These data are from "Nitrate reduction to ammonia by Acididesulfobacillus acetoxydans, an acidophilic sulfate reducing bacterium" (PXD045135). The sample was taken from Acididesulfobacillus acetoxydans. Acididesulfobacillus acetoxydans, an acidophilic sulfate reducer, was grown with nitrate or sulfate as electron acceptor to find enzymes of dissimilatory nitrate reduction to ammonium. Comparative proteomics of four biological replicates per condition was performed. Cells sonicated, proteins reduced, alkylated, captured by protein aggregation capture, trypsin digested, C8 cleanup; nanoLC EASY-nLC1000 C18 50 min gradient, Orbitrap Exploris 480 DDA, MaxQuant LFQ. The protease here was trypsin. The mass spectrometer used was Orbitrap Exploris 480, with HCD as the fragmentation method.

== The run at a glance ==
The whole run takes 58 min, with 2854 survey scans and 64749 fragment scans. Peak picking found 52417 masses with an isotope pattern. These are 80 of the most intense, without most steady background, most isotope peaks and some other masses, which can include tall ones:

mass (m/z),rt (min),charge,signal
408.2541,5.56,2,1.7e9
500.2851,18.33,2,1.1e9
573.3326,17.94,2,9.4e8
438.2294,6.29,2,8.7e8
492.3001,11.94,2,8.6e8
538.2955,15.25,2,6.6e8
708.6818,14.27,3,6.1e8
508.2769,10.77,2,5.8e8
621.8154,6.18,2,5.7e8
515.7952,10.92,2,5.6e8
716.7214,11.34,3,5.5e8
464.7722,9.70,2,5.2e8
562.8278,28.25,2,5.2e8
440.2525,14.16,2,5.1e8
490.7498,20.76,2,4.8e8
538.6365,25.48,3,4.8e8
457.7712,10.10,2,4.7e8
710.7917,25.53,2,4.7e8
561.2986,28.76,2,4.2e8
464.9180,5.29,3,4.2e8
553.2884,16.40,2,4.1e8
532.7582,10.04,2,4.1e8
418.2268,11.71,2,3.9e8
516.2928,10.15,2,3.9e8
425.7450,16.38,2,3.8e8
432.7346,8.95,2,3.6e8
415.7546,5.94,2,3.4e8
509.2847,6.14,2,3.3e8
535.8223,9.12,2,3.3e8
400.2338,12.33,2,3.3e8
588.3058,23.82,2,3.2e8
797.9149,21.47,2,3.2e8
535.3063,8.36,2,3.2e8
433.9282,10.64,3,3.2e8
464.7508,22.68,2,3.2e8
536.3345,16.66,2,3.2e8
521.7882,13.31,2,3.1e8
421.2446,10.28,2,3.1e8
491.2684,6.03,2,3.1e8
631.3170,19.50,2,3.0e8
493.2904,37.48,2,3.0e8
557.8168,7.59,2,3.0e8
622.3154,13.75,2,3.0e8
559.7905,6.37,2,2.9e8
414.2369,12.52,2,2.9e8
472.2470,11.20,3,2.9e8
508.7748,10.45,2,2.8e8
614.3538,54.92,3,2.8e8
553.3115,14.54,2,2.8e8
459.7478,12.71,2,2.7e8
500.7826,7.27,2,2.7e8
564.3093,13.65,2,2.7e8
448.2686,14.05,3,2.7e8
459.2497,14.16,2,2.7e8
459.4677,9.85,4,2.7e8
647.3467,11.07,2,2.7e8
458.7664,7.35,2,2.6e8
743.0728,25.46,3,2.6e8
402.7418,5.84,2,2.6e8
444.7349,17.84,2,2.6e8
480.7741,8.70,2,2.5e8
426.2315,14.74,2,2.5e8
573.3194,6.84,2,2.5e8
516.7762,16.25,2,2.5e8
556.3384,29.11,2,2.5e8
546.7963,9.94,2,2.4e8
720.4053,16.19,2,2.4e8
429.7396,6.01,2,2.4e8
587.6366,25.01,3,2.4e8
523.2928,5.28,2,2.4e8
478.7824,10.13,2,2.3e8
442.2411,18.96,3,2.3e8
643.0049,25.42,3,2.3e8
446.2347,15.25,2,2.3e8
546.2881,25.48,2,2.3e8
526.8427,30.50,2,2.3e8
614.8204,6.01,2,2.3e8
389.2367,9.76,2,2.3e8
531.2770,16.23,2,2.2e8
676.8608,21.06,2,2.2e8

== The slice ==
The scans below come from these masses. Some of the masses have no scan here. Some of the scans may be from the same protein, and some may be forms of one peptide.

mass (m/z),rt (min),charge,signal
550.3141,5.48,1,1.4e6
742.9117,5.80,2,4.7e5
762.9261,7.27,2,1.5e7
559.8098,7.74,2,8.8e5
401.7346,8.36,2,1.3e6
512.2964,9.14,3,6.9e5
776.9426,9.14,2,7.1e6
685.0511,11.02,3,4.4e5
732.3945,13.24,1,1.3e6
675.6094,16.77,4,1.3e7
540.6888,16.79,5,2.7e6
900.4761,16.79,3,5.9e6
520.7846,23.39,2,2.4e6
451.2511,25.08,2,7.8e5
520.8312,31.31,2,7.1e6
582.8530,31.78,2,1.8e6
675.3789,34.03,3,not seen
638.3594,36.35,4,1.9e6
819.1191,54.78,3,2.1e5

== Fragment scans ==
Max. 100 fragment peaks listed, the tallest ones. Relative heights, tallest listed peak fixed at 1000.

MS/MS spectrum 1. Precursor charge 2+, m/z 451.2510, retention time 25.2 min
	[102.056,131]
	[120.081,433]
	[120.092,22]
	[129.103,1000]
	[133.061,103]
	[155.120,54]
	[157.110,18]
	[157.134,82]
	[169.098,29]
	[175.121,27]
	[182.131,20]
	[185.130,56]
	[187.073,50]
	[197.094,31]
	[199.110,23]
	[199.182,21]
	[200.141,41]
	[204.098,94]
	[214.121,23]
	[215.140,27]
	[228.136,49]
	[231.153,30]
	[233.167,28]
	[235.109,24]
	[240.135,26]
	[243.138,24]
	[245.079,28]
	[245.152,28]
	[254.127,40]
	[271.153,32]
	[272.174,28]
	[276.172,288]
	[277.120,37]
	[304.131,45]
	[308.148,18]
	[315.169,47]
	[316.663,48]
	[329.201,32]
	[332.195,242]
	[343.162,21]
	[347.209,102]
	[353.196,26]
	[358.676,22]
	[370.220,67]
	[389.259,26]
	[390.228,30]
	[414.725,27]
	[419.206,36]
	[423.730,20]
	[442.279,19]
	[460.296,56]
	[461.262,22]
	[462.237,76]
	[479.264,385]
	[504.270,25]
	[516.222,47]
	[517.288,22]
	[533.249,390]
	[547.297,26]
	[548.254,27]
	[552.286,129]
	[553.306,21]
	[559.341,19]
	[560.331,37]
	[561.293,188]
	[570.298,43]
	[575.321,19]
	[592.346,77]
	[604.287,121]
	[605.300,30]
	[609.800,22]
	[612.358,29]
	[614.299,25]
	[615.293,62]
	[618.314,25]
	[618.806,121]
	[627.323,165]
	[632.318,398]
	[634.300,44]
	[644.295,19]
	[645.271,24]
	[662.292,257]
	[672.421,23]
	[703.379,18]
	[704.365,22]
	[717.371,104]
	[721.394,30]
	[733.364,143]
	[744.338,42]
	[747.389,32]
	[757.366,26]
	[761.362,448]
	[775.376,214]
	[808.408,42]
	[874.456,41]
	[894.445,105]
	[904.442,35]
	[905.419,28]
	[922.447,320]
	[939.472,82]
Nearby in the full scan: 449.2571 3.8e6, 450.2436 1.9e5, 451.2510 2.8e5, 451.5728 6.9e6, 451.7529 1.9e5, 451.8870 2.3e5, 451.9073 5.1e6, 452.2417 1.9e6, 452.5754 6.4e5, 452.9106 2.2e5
Matched peaks: {"y1-H2O": 157.110, "a2": 157.134, "y1": 175.121, "b2": 185.130, "y4-NH3": 516.222, "y4": 533.249, "y5": 604.287, "b6": 612.358, "y6": 717.371}
Possible sequences: {"ALLAGWDR": 0.90}
Protein: Protein containing von Willebrand factor type A (VWA) domain (DEACI_2568, A0A8S0XXP9)
Likely interfering peptide: VNRFDELFKAN (3+, m/z 451.57): y1 133.061, y2 204.098, b2 214.121, y3 332.195, b3 370.220, y4 479.264, b4 517.288, y5 592.346, b5 632.318, y6 721.394, b6 761.362

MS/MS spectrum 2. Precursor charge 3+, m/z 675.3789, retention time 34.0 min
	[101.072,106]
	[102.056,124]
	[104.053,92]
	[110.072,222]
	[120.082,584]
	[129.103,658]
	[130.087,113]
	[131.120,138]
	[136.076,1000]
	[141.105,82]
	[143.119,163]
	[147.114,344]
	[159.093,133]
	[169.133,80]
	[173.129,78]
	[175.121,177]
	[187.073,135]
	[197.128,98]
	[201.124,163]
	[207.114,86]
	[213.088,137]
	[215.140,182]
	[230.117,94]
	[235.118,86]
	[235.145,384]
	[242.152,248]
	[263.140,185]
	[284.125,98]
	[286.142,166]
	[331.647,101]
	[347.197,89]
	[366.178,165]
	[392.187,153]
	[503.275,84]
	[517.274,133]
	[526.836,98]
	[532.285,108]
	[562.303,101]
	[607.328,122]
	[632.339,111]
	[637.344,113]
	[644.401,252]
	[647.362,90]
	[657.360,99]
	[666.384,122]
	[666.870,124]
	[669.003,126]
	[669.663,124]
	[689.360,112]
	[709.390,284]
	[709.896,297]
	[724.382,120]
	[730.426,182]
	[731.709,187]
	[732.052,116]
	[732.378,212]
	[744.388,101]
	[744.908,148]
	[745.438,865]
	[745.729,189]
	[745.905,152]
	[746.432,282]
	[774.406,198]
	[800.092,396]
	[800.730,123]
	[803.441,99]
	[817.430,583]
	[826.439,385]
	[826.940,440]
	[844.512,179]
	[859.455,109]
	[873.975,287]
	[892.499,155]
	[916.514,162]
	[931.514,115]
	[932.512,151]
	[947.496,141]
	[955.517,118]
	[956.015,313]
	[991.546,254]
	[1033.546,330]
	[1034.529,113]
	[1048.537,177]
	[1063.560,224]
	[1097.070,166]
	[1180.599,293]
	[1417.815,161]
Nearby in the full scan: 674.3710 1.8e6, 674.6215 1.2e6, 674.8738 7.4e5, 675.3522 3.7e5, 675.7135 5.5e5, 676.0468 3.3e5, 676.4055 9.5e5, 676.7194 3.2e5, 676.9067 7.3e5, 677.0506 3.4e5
Matched peaks: {"immonium Q": 101.072, "immonium E": 102.056, "immonium H": 110.072, "immonium F": 120.082, "y1-H2O": 129.103, "y1-NH3": 130.087, "y1": 147.114, "b2": 242.152, "internal GLD": 286.142, "internal VEH": 366.178, "b9^2+": 517.274, "b5": 607.328, "y6": 644.401, "y13^2+": 709.390, "y13^2+ isotope": 709.896, "y7": 745.438, "b7": 803.441, "y8": 844.512, "y17-NH3^2+": 947.496, "y17^2+": 956.015, "b9": 1033.546, "b10": 1180.599, "y13": 1417.815}
Possible sequences: {"IQVEHPVTEFVTGLDLVK": 0.99}
Protein: Biotin carboxylase (DEACI_2501, A0A8S0WZR5)

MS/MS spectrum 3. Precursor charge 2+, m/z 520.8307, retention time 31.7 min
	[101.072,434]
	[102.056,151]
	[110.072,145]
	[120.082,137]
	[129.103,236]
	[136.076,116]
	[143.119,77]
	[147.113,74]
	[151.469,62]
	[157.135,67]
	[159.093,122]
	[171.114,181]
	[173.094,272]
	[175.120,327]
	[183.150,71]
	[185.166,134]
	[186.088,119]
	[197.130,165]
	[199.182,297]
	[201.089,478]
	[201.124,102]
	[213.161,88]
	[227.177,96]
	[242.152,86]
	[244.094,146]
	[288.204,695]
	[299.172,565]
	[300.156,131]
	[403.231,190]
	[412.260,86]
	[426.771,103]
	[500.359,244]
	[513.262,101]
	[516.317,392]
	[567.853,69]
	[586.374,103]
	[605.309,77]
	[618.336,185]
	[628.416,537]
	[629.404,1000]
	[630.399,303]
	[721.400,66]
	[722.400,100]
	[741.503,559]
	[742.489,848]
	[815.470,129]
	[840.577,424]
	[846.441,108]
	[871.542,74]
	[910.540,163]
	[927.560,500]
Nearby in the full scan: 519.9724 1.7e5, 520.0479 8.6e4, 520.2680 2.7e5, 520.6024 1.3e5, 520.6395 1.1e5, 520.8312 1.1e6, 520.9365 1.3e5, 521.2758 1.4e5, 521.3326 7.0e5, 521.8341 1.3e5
Matched peaks: {"immonium Q": 101.072, "a2": 143.119, "b2": 171.114, "y1": 175.120, "internal GQ": 186.088, "internal IL-CO": 199.182, "internal IL": 227.177, "internal QI": 242.152, "y2": 288.204, "b3": 299.172, "y3": 403.231, "b4": 412.260, "y7-H2O^2+": 426.771, "y4": 516.317, "y5": 629.404, "y6": 742.489, "y8-NH3": 910.540, "y8": 927.560}
Possible sequences: {"LGQILLDLR": 0.99}
Protein: Beta-defensin antibiotic antimicrobial defensin beta signal defensin bd-32 defb-32 (DEACI_2519, A0A8S0W8J0)

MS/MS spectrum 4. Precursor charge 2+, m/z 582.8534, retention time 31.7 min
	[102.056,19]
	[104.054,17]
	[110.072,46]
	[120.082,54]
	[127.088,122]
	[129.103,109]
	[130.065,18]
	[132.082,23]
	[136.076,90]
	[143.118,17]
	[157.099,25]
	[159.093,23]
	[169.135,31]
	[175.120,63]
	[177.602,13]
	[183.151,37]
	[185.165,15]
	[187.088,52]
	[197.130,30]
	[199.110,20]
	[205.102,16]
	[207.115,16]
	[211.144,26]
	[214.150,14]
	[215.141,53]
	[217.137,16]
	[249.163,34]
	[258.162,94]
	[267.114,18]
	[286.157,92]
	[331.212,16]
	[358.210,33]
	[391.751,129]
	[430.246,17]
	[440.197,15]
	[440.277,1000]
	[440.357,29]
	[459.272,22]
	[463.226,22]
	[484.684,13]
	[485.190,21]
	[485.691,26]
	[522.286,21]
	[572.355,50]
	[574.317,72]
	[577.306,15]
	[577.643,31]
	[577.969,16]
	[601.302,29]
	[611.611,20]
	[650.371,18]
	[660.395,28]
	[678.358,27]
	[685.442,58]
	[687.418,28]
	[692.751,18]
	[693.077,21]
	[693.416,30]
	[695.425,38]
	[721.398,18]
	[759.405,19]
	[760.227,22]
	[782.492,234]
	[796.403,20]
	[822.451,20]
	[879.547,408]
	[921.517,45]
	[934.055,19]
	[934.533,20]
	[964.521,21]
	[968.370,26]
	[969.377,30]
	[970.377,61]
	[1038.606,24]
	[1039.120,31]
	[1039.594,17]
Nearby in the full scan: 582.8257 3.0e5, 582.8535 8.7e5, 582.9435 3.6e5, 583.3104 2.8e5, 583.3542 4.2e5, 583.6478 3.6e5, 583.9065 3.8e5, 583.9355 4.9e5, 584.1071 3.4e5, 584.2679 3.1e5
Matched peaks: {"internal GV-CO": 129.103, "internal GV": 157.099, "immonium W": 159.093, "y1": 175.120, "internal PL-CO": 183.151, "internal PL": 211.144, "a2": 258.162, "b2": 286.157, "y3": 331.212, "y7^2+": 391.751, "y8^2+": 440.277, "y4": 459.272, "y5": 572.355, "y6": 685.442, "y7": 782.492, "y8": 879.547}
Possible sequences: {"VWPPLLQGVR": 0.99}
Protein: Beta-defensin antibiotic antimicrobial defensin beta signal defensin bd-32 defb-32 (DEACI_2519, A0A8S0W8J0)

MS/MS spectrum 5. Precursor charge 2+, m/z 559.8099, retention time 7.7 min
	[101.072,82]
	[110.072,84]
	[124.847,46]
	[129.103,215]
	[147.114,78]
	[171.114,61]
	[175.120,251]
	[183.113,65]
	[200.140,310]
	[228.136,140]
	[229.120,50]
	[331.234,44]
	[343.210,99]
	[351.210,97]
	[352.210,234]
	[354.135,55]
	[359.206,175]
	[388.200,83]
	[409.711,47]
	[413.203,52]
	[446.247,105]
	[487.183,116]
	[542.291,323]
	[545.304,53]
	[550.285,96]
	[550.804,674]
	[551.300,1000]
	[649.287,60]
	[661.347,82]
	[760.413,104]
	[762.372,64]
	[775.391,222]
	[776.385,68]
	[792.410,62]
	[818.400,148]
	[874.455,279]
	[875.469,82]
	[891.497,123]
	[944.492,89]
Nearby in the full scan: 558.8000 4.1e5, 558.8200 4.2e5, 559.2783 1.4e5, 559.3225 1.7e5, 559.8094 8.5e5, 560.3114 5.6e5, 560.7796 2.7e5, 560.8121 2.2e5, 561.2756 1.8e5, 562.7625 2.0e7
Matched peaks: {"a1": 101.072, "y1": 175.120, "a2": 200.140, "b2": 228.136, "y3": 359.206, "y6-NH3^2+": 388.200, "y7^2+": 446.247, "parent-H2O^2+": 550.804, "parent-NH3^2+": 551.300, "y5-NH3": 661.347, "b6": 760.413, "y6-NH3": 775.391, "y6": 792.410, "y7-NH3": 874.455, "y7": 891.497, "b8": 944.492}
Possible sequences: {"QVVNYRPSR": 0.95}
Protein: Glutathione-binding protein GsiB (DEACI_3785, A0A8S0X7J9)

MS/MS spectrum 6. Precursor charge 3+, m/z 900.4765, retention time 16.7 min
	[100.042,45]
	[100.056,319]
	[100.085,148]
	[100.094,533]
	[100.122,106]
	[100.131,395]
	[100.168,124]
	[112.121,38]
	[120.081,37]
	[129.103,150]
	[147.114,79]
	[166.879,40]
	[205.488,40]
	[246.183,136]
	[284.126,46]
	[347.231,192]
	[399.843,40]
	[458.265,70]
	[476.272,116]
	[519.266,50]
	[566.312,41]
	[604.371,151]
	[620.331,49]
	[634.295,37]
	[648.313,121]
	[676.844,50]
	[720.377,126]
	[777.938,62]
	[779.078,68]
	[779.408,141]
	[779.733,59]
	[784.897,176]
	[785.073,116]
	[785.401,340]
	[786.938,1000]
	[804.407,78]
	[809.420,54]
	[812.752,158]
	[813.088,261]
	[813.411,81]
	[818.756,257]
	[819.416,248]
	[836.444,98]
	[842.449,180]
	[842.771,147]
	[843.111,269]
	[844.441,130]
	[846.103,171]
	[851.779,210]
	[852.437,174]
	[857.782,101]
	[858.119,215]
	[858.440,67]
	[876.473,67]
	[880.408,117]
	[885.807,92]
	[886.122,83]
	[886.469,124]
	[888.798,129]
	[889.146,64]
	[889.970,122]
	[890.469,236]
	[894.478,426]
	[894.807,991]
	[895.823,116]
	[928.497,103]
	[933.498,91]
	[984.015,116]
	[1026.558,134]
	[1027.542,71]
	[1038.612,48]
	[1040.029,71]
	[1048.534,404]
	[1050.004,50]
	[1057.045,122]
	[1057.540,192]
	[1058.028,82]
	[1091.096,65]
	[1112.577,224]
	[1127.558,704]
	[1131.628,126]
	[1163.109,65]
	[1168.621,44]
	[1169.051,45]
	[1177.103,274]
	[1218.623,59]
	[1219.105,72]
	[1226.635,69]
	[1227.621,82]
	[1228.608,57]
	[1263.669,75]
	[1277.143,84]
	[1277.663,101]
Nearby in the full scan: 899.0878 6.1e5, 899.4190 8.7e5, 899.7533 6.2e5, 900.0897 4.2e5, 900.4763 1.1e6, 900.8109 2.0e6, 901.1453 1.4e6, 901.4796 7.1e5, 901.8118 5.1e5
Matched peaks: {"immonium F": 120.081, "y1-H2O": 129.103, "y1": 147.114, "y2": 246.183, "internal PAD": 284.126, "y3": 347.231, "y4-H2O": 458.265, "y4": 476.272, "b5": 519.266, "y10^2+": 566.312, "y5": 604.371, "b6": 648.313, "b14^2+": 720.377, "y14-H2O^2+": 777.938, "b15^2+": 784.897, "y14^2+": 786.938, "b8": 844.441, "b17^2+": 889.970, "b17^2+ isotope": 890.469, "parent-H2O^3+": 894.478, "parent-NH3^3+": 894.807, "y17^2+": 928.497, "b18^2+": 933.498, "b19^2+": 984.015, "y19^2+": 1026.558, "b20-NH3^2+": 1040.029, "b20^2+": 1048.534, "y20^2+": 1091.096, "b21^2+": 1112.577, "b11": 1127.558, "y10": 1131.628, "b22^2+": 1177.103, "b23-H2O^2+": 1218.623, "b23-NH3^2+": 1219.105, "b12": 1226.635, "b23^2+": 1227.621, "b24^2+": 1277.143}
Possible sequences: {"ASFGREPVPADVGREPLSTEKETVK": 0.99}
Protein: Beta-defensin antibiotic antimicrobial defensin beta signal defensin bd-32 defb-32 (DEACI_2519, A0A8S0W8J0)

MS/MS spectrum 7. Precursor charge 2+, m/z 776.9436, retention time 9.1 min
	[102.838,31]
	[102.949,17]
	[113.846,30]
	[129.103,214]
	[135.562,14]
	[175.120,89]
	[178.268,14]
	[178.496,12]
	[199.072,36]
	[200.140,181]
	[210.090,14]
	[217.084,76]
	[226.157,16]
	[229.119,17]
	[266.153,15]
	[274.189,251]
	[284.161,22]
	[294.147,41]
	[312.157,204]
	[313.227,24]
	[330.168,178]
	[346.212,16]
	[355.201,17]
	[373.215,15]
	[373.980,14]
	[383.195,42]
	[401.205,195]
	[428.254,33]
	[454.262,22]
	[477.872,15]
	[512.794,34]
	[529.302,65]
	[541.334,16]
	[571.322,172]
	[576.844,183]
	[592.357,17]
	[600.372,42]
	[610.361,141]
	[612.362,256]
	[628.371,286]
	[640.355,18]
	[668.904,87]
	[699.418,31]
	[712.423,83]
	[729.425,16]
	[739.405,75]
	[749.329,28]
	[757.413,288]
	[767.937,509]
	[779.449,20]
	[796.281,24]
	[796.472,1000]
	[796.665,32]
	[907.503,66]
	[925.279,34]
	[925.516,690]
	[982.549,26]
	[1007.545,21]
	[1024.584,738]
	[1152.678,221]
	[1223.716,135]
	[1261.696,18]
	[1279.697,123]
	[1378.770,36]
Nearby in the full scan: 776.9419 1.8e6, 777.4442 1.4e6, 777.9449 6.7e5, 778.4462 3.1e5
Matched peaks: {"y1": 175.120, "b2-H2O": 199.072, "internal AK": 200.140, "b2": 217.084, "internal PK": 226.157, "internal VE": 229.119, "y2": 274.189, "b3-H2O": 312.157, "internal IAK": 313.227, "b3": 330.168, "internal EPK": 355.201, "b4-H2O": 383.195, "b4": 401.205, "internal AKVE": 428.254, "y9^2+": 512.794, "b5": 529.302, "y5": 571.322, "y10^2+": 576.844, "a6": 600.372, "b6-H2O": 610.361, "y11^2+": 612.362, "b6": 628.371, "b12^2+": 640.355, "y12^2+": 668.904, "y6": 699.418, "y13^2+": 712.423, "b7-H2O": 739.405, "b7": 757.413, "parent-H2O^2+": 767.937, "y7-NH3": 779.449, "y7": 796.472, "y8-H2O": 907.503, "y8": 925.516, "y9": 1024.584, "y10": 1152.678, "y11": 1223.716, "b12-H2O": 1261.696, "b12": 1279.697, "b13": 1378.770}
Possible sequences: {"ESIAKVEPKPAEVR": 0.99}
Protein: Beta-defensin antibiotic antimicrobial defensin beta signal defensin bd-32 defb-32 (DEACI_2519, A0A8S0W8J0)

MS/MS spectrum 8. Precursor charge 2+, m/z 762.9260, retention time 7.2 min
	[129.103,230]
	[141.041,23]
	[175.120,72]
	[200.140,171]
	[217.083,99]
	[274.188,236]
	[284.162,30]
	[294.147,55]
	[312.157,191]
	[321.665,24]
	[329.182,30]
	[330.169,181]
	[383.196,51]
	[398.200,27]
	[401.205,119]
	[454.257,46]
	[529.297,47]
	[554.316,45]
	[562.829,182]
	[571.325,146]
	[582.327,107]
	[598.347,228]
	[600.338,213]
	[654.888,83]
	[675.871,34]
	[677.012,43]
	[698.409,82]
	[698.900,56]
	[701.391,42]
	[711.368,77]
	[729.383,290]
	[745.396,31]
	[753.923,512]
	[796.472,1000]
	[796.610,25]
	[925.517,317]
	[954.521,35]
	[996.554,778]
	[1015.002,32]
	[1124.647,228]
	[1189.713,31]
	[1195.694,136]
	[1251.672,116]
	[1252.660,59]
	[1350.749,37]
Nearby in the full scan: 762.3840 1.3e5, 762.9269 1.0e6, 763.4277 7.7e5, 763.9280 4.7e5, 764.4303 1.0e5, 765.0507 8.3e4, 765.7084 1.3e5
Matched peaks: {"y1": 175.120, "internal AK": 200.140, "b2": 217.083, "y2": 274.188, "b3-H2O": 312.157, "internal KAE": 329.182, "b3": 330.169, "b4-H2O": 383.196, "b4": 401.205, "y8-H2O^2+": 454.257, "b5": 529.297, "y10-NH3^2+": 554.316, "y10^2+": 562.829, "y5": 571.325, "b6-H2O": 582.327, "y11^2+": 598.347, "b6": 600.338, "y12^2+": 654.888, "b13^2+": 675.871, "y13^2+": 698.409, "a7": 701.391, "b7-H2O": 711.368, "b7": 729.383, "parent-H2O^2+": 753.923, "y7": 796.472, "y8": 925.517, "b9": 954.521, "y9": 996.554, "y10": 1124.647, "y11": 1195.694, "b12": 1251.672, "b13": 1350.749}
Possible sequences: {"ESIAKAEPKPAEVR": 0.99}
Protein: Beta-defensin antibiotic antimicrobial defensin beta signal defensin bd-32 defb-32 (DEACI_2519, A0A8S0W8J0)

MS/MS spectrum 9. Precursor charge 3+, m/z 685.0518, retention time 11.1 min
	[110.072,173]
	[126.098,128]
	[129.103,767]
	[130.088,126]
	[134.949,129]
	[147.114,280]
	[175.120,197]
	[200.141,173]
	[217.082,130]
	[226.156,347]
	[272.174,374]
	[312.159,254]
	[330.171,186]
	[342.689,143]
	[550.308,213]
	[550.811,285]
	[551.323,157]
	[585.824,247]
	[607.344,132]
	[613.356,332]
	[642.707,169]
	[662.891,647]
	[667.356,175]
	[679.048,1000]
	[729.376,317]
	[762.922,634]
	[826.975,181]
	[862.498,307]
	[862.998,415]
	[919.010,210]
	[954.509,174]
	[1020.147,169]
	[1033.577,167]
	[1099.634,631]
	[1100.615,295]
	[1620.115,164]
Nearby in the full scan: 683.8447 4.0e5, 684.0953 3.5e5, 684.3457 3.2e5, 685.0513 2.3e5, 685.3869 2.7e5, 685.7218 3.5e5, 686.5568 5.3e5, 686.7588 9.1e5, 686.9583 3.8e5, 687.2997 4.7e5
Against scan 8, this peptide measures about 528.30 Da heavier. Shared peaks include that scan's b2, b3, b7 and b9. Shifted by that mass, divided by the ion's charge: that scan's y10^2+ to 826.975 (y15^2+ here), y11^2+ to 862.498 (y16^2+ here).
Matched peaks: {"y1-H2O": 129.103, "y1-NH3": 130.088, "y1": 147.114, "y2-H2O": 200.141, "b2": 217.082, "internal PK": 226.156, "b3-H2O": 312.159, "b3": 330.171, "y10^2+": 550.308, "y10^2+ isotope": 550.811, "y12^2+": 662.891, "b13-NH3^2+": 667.356, "parent-H2O^3+": 679.048, "b7": 729.376, "y14^2+": 762.922, "y15^2+": 826.975, "y16^2+": 862.498, "y16^2+ isotope": 862.998, "b9": 954.509, "b10-H2O": 1033.577}
Possible sequences: {"ESIAKAEPKPAEVRESIAK": 0.90}
Protein: Beta-defensin antibiotic antimicrobial defensin beta signal defensin bd-32 defb-32 (DEACI_2519, A0A8S0W8J0)

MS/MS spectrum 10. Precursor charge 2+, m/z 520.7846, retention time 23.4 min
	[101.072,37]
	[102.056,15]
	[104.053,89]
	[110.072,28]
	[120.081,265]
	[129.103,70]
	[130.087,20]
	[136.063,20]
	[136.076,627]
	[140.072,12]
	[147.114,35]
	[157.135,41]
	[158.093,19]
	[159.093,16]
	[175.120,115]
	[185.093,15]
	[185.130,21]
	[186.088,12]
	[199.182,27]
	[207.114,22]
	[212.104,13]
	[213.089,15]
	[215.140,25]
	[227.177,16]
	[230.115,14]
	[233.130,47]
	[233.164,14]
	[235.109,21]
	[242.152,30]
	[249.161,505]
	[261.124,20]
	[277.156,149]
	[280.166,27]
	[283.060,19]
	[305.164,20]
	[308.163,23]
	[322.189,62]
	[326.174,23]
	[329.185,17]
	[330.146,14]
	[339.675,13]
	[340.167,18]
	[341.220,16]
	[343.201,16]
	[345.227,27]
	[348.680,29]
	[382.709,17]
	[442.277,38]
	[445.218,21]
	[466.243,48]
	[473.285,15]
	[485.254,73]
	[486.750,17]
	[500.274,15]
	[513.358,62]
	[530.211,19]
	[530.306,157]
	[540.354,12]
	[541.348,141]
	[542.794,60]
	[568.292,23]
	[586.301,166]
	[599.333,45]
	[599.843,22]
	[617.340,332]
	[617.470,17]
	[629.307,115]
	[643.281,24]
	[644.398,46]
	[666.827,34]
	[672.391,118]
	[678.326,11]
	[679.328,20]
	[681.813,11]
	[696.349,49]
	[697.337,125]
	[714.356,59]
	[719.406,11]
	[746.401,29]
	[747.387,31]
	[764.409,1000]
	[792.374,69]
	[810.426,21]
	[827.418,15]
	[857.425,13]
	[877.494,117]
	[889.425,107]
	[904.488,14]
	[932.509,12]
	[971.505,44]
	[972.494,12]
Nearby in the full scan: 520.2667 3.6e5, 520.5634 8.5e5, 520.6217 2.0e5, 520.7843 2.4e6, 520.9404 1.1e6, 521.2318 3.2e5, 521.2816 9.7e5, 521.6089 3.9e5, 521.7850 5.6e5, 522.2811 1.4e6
Matched peaks: {"immonium Q": 101.072, "immonium F": 120.081, "immonium Y": 136.076, "y1-NH3": 158.093, "y1": 175.120, "internal GQ": 186.088, "internal FS-CO": 207.114, "internal FS": 235.109, "a2": 249.161, "b2": 277.156, "y3": 345.227, "y7^2+": 382.709, "y4": 473.285, "y5": 530.306, "y6-H2O": 599.333, "y6": 617.340, "b6-H2O": 678.326, "y7-H2O": 746.401, "y7-NH3": 747.387, "y7": 764.409, "y8": 877.494}
Possible sequences: {"YLFSGQGIR": 0.99}
Protein: Beta-defensin antibiotic antimicrobial defensin beta signal defensin bd-32 defb-32 (DEACI_2519, A0A8S0W8J0)
Likely interfering peptide: RITAVMPYYGYAR (3+, m/z 520.94): b4 442.277, y4 466.243, b5 541.348, y5 629.307, b6 672.391, y6 792.374, y7 889.425, b8 932.509

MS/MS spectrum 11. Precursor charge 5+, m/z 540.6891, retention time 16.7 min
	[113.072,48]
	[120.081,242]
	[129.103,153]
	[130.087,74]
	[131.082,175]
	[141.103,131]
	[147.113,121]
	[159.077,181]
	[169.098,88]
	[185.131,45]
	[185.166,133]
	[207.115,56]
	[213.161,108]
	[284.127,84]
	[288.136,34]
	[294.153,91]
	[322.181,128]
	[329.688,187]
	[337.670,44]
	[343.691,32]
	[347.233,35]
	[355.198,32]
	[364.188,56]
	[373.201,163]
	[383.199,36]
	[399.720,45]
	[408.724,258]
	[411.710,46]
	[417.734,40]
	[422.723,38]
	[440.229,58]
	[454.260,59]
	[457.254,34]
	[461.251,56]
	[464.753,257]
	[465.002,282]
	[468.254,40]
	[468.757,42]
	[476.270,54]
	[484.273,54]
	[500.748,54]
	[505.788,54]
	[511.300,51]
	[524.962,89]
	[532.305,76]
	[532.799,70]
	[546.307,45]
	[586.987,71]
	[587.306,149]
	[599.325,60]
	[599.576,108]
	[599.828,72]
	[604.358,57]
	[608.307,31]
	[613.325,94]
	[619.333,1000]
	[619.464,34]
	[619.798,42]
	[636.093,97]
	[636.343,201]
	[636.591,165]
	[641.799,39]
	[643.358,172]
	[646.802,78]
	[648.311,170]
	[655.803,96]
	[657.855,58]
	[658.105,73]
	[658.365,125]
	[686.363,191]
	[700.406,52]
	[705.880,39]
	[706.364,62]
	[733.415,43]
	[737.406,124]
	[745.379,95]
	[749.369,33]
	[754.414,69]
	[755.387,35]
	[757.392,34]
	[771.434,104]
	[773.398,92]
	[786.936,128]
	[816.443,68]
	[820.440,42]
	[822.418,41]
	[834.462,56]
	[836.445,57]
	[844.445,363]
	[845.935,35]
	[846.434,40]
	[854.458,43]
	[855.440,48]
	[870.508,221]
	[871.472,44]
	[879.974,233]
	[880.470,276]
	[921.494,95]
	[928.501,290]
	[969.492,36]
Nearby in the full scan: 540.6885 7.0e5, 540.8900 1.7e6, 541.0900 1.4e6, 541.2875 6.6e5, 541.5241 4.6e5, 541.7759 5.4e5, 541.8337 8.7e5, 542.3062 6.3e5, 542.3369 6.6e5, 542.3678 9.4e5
The same neutral mass as scan 6, in a different charge state and at about the same time. Shared peaks include scan 6's b6, b8, y1, y3, y4, y14^2+ and y17^2+.
Matched peaks: {"immonium F": 120.081, "y1-H2O": 129.103, "y1-NH3": 130.087, "a2": 131.082, "y1": 147.113, "b2": 159.077, "internal PAD": 284.127, "b3-H2O": 288.136, "y3": 347.233, "b7-H2O^2+": 364.188, "y7-H2O^2+": 408.724, "y7^2+": 417.734, "b8^2+": 422.723, "internal GREP": 440.229, "y8^2+": 461.251, "y4": 476.270, "y14^3+": 524.962, "y16^3+": 586.987, "y17^3+": 619.333, "b6": 648.311, "y6": 733.415, "y13^2+": 737.406, "b7": 745.379, "y14^2+": 786.936, "y7-H2O": 816.443, "y7": 834.462, "b8": 844.445, "y16-NH3^2+": 871.472, "y16^2+": 879.974, "y16^2+ isotope": 880.470, "y8": 921.494, "y17^2+": 928.501}
Possible sequences: {"ASFGREPVPADVGREPLSTEKETVK": 0.99}
Protein: Beta-defensin antibiotic antimicrobial defensin beta signal defensin bd-32 defb-32 (DEACI_2519, A0A8S0W8J0)

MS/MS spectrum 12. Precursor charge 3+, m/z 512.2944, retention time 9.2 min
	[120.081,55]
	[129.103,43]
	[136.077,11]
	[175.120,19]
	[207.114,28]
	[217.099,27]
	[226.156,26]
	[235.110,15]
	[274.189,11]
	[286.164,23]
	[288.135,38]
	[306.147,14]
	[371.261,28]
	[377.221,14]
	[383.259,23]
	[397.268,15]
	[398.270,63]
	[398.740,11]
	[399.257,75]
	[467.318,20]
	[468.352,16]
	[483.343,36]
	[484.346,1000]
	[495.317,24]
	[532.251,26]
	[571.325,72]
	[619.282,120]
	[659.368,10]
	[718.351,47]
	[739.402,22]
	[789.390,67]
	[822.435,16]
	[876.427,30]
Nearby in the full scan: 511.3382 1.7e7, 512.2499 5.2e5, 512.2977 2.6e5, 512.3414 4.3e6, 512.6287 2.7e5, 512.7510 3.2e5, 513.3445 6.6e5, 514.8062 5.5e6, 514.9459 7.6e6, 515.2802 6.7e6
Matched peaks: {"y1": 175.120, "y2": 274.189, "y5^2+": 286.164, "y7^2+": 398.740, "y5": 571.325, "b7": 739.402}
Possible sequences: {"ES(-18.01)IAKVEPKPAEVR": 0.15, "E(-18.01)SIAKVEPKPAEVR": 0.10, "ESIAKVE(-18.01)PKPAEVR": 0.10}
Protein: Beta-defensin antibiotic antimicrobial defensin beta signal defensin bd-32 defb-32 (DEACI_2519, A0A8S0W8J0), if the peptide is right

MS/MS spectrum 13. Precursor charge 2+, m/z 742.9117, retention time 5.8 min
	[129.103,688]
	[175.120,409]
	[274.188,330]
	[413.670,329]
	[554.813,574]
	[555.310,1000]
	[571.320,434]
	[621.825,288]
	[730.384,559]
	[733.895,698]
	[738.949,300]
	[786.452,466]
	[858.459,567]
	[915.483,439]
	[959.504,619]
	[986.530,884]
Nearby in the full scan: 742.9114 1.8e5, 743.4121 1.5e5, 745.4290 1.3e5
Matched peaks: {"y1": 175.120, "y2": 274.188, "y5": 571.320, "parent-H2O^2+": 733.895, "y7": 786.452, "y8": 915.483, "y9": 986.530}
Possible sequences: {"EGIAKAESKPAEVR": 0.90}
Protein: Beta-defensin antibiotic antimicrobial defensin beta signal defensin bd-32 defb-32 (DEACI_2519, A0A8S0W8J0)

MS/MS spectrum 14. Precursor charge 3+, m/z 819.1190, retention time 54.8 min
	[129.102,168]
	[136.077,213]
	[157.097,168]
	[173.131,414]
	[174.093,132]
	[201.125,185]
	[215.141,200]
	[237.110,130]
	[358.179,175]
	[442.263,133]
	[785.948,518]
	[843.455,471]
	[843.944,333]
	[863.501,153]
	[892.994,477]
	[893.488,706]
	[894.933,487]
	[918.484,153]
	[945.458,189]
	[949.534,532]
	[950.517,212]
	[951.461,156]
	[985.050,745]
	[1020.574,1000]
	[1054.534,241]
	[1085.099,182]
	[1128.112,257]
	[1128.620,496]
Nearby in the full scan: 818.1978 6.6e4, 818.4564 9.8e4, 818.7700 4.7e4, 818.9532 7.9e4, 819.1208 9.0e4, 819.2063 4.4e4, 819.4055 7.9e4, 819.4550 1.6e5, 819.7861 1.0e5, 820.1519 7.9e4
Matched peaks: {"a2": 173.131, "b2": 201.125, "y13^2+": 785.948, "y14^2+": 843.455, "y15^2+": 892.994, "y15^2+ isotope": 893.488, "y16^2+": 949.534, "y17^2+": 985.050, "y18^2+": 1020.574, "y20^2+": 1128.112, "y20^2+ isotope": 1128.620}
Possible sequences: {"SLSQAALVDGLIQLVEQRFPDR": 0.90}
Protein: Beta-defensin antibiotic antimicrobial defensin beta signal defensin bd-32 defb-32 (DEACI_2519, A0A8S0W8J0)

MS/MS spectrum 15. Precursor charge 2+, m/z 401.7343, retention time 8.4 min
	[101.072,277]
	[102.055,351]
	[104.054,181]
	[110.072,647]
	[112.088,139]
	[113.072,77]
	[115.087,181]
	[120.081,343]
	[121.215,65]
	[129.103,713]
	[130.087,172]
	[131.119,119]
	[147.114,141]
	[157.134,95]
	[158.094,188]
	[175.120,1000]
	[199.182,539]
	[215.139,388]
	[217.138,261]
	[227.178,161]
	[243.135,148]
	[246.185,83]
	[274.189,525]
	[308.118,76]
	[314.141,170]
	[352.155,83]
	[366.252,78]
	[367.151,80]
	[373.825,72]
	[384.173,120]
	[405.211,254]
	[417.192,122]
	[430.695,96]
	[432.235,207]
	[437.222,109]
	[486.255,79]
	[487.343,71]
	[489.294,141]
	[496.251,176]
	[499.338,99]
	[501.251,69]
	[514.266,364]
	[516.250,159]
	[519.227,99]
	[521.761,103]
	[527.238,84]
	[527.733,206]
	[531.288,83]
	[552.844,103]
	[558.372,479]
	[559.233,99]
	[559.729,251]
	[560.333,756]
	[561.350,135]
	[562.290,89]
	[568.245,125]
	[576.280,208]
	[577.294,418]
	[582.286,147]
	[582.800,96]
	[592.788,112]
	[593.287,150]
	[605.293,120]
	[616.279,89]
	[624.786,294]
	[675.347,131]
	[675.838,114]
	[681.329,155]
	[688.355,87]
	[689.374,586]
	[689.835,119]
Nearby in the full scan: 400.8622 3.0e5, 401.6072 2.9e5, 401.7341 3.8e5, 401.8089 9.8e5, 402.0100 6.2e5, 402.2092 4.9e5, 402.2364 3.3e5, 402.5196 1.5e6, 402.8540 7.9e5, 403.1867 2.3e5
Matched peaks: none
Possible sequences: unknown

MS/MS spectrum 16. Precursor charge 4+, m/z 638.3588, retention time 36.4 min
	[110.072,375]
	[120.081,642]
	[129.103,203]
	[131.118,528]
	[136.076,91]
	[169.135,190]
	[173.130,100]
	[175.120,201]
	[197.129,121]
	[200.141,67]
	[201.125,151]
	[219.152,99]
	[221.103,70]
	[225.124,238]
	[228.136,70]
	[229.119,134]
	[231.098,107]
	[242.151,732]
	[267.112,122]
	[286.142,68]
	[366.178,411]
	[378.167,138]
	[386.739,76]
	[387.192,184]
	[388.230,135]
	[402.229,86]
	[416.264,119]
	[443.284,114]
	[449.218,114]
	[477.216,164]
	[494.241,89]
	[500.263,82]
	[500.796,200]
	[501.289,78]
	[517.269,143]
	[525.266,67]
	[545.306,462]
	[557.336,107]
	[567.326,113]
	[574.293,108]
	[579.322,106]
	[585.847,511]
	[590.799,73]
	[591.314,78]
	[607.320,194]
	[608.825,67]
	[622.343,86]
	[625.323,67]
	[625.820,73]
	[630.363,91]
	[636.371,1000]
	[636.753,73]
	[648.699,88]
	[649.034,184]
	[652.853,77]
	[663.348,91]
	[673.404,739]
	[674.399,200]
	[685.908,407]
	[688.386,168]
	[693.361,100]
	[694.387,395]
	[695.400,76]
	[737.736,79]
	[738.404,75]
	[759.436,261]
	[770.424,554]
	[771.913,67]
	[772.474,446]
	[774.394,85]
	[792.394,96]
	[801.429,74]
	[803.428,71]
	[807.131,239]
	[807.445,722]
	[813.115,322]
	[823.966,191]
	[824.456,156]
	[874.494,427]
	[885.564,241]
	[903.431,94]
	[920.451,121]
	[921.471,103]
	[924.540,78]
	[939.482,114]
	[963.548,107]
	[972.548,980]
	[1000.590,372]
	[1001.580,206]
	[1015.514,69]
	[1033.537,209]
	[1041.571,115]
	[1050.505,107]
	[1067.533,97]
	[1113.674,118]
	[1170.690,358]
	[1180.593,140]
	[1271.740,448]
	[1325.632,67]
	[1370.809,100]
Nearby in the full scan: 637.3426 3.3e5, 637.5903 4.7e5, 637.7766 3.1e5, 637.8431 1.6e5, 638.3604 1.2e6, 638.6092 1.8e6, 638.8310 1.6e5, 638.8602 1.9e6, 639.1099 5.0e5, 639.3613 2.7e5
Against scan 2, the neutral mass is about 526.29 Da heavier. Recurring here: that scan's b2, b5, b9, b9^2+ and b10. Shifted by that mass, divided by the ion's charge: that scan's y1 to 673.404 (y5 here), y6 to 1170.690 (y10 here), y7 to 1271.740 (y11 here), y8 to 1370.809 (y12 here), y13^2+ to 972.548 (y17^2+ here).
Matched peaks: {"immonium H": 110.072, "immonium F": 120.081, "internal PV-CO": 169.135, "internal VT-CO": 173.130, "y1": 175.120, "internal PV": 197.129, "internal QV-CO": 200.141, "internal VT": 201.125, "b2-NH3": 225.124, "internal QV": 228.136, "internal VE": 229.119, "internal TE": 231.098, "b2": 242.151, "internal EH": 267.112, "internal GLD": 286.142, "internal VEH": 366.178, "internal TEF": 378.167, "y6^2+": 386.739, "internal TGLD": 387.192, "b7^2+": 402.229, "y3": 416.264, "y7^2+": 443.284, "internal QVEH": 494.241, "y8^2+": 500.796, "b9^2+": 517.269, "y4": 545.306, "y9^2+": 557.336, "internal PVTEF": 574.293, "y10^2+": 585.847, "b10^2+": 590.799, "b5": 607.320, "y11^2+": 636.371, "y17^3+": 648.699, "y17^3+ isotope": 649.034, "y5": 673.404, "y12^2+": 685.908, "y18^3+": 694.387, "y13^2+": 759.436, "y20^3+": 770.424, "y6": 772.474, "y21^3+": 813.115, "y14^2+": 823.966, "y15^2+": 874.494, "y7": 885.564, "y17-H2O^2+": 963.548, "y17^2+": 972.548, "y8": 1000.590, "b9-H2O": 1015.514, "b9": 1033.537, "y9": 1113.674, "y10": 1170.690, "b10": 1180.593, "y11": 1271.740, "y12": 1370.809}
Possible sequences: {"IQVEHPVTEFVTGLDLVKEQIR": 0.99}
Protein: Biotin carboxylase (DEACI_2501, A0A8S0WZR5)

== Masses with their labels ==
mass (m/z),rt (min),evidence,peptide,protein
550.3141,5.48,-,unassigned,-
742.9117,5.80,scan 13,EGIAKAESKPAEVR,Beta-defensin antibiotic antimicrobial defensin beta signal defensin bd-32 defb-32 (A0A8S0W8J0)
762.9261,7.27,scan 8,ESIAKAEPKPAEVR,Beta-defensin antibiotic antimicrobial defensin beta signal defensin bd-32 defb-32 (A0A8S0W8J0)
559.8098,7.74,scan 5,QVVNYRPSR,Glutathione-binding protein GsiB (A0A8S0X7J9)
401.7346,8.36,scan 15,unassigned,-
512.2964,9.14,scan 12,ES(-18.01)IAKVEPKPAEVR (only a guess),"Beta-defensin antibiotic antimicrobial defensin beta signal defensin bd-32 defb-32 (A0A8S0W8J0), if the peptide is right"
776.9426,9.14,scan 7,ESIAKVEPKPAEVR,Beta-defensin antibiotic antimicrobial defensin beta signal defensin bd-32 defb-32 (A0A8S0W8J0)
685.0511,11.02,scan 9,ESIAKAEPKPAEVRESIAK,Beta-defensin antibiotic antimicrobial defensin beta signal defensin bd-32 defb-32 (A0A8S0W8J0)
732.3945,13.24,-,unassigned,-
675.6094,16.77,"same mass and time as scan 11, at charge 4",ASFGREPVPADVGREPLSTEKETVK,Beta-defensin antibiotic antimicrobial defensin beta signal defensin bd-32 defb-32 (A0A8S0W8J0)
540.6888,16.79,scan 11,ASFGREPVPADVGREPLSTEKETVK,Beta-defensin antibiotic antimicrobial defensin beta signal defensin bd-32 defb-32 (A0A8S0W8J0)
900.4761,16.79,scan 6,ASFGREPVPADVGREPLSTEKETVK,Beta-defensin antibiotic antimicrobial defensin beta signal defensin bd-32 defb-32 (A0A8S0W8J0)
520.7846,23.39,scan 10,YLFSGQGIR,Beta-defensin antibiotic antimicrobial defensin beta signal defensin bd-32 defb-32 (A0A8S0W8J0)
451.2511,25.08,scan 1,ALLAGWDR,Protein containing von Willebrand factor type A (VWA) domain (A0A8S0XXP9)
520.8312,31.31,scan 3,LGQILLDLR,Beta-defensin antibiotic antimicrobial defensin beta signal defensin bd-32 defb-32 (A0A8S0W8J0)
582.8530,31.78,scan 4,VWPPLLQGVR,Beta-defensin antibiotic antimicrobial defensin beta signal defensin bd-32 defb-32 (A0A8S0W8J0)
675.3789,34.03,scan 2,IQVEHPVTEFVTGLDLVK,Biotin carboxylase (A0A8S0WZR5)
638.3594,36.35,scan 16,IQVEHPVTEFVTGLDLVKEQIR,Biotin carboxylase (A0A8S0WZR5)
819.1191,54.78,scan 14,SLSQAALVDGLIQLVEQRFPDR,Beta-defensin antibiotic antimicrobial defensin beta signal defensin bd-32 defb-32 (A0A8S0W8J0)

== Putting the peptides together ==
- Scans 2 and 16: 2 peptides of Biotin carboxylase (DEACI_2501, A0A8S0WZR5). These scans cover residues 293-314 of its 448 residues.
- Scans 3, 4, 6, 7, 8, 9, 10, 11, 13 and 14: 9 peptides of Beta-defensin antibiotic antimicrobial defensin beta signal defensin bd-32 defb-32 (DEACI_2519, A0A8S0W8J0). These scans cover residues 47-77, 245-254, 283-296, 311-343, 500-524 and 553-561 of its 630 residues. Scan 12 may belong here too.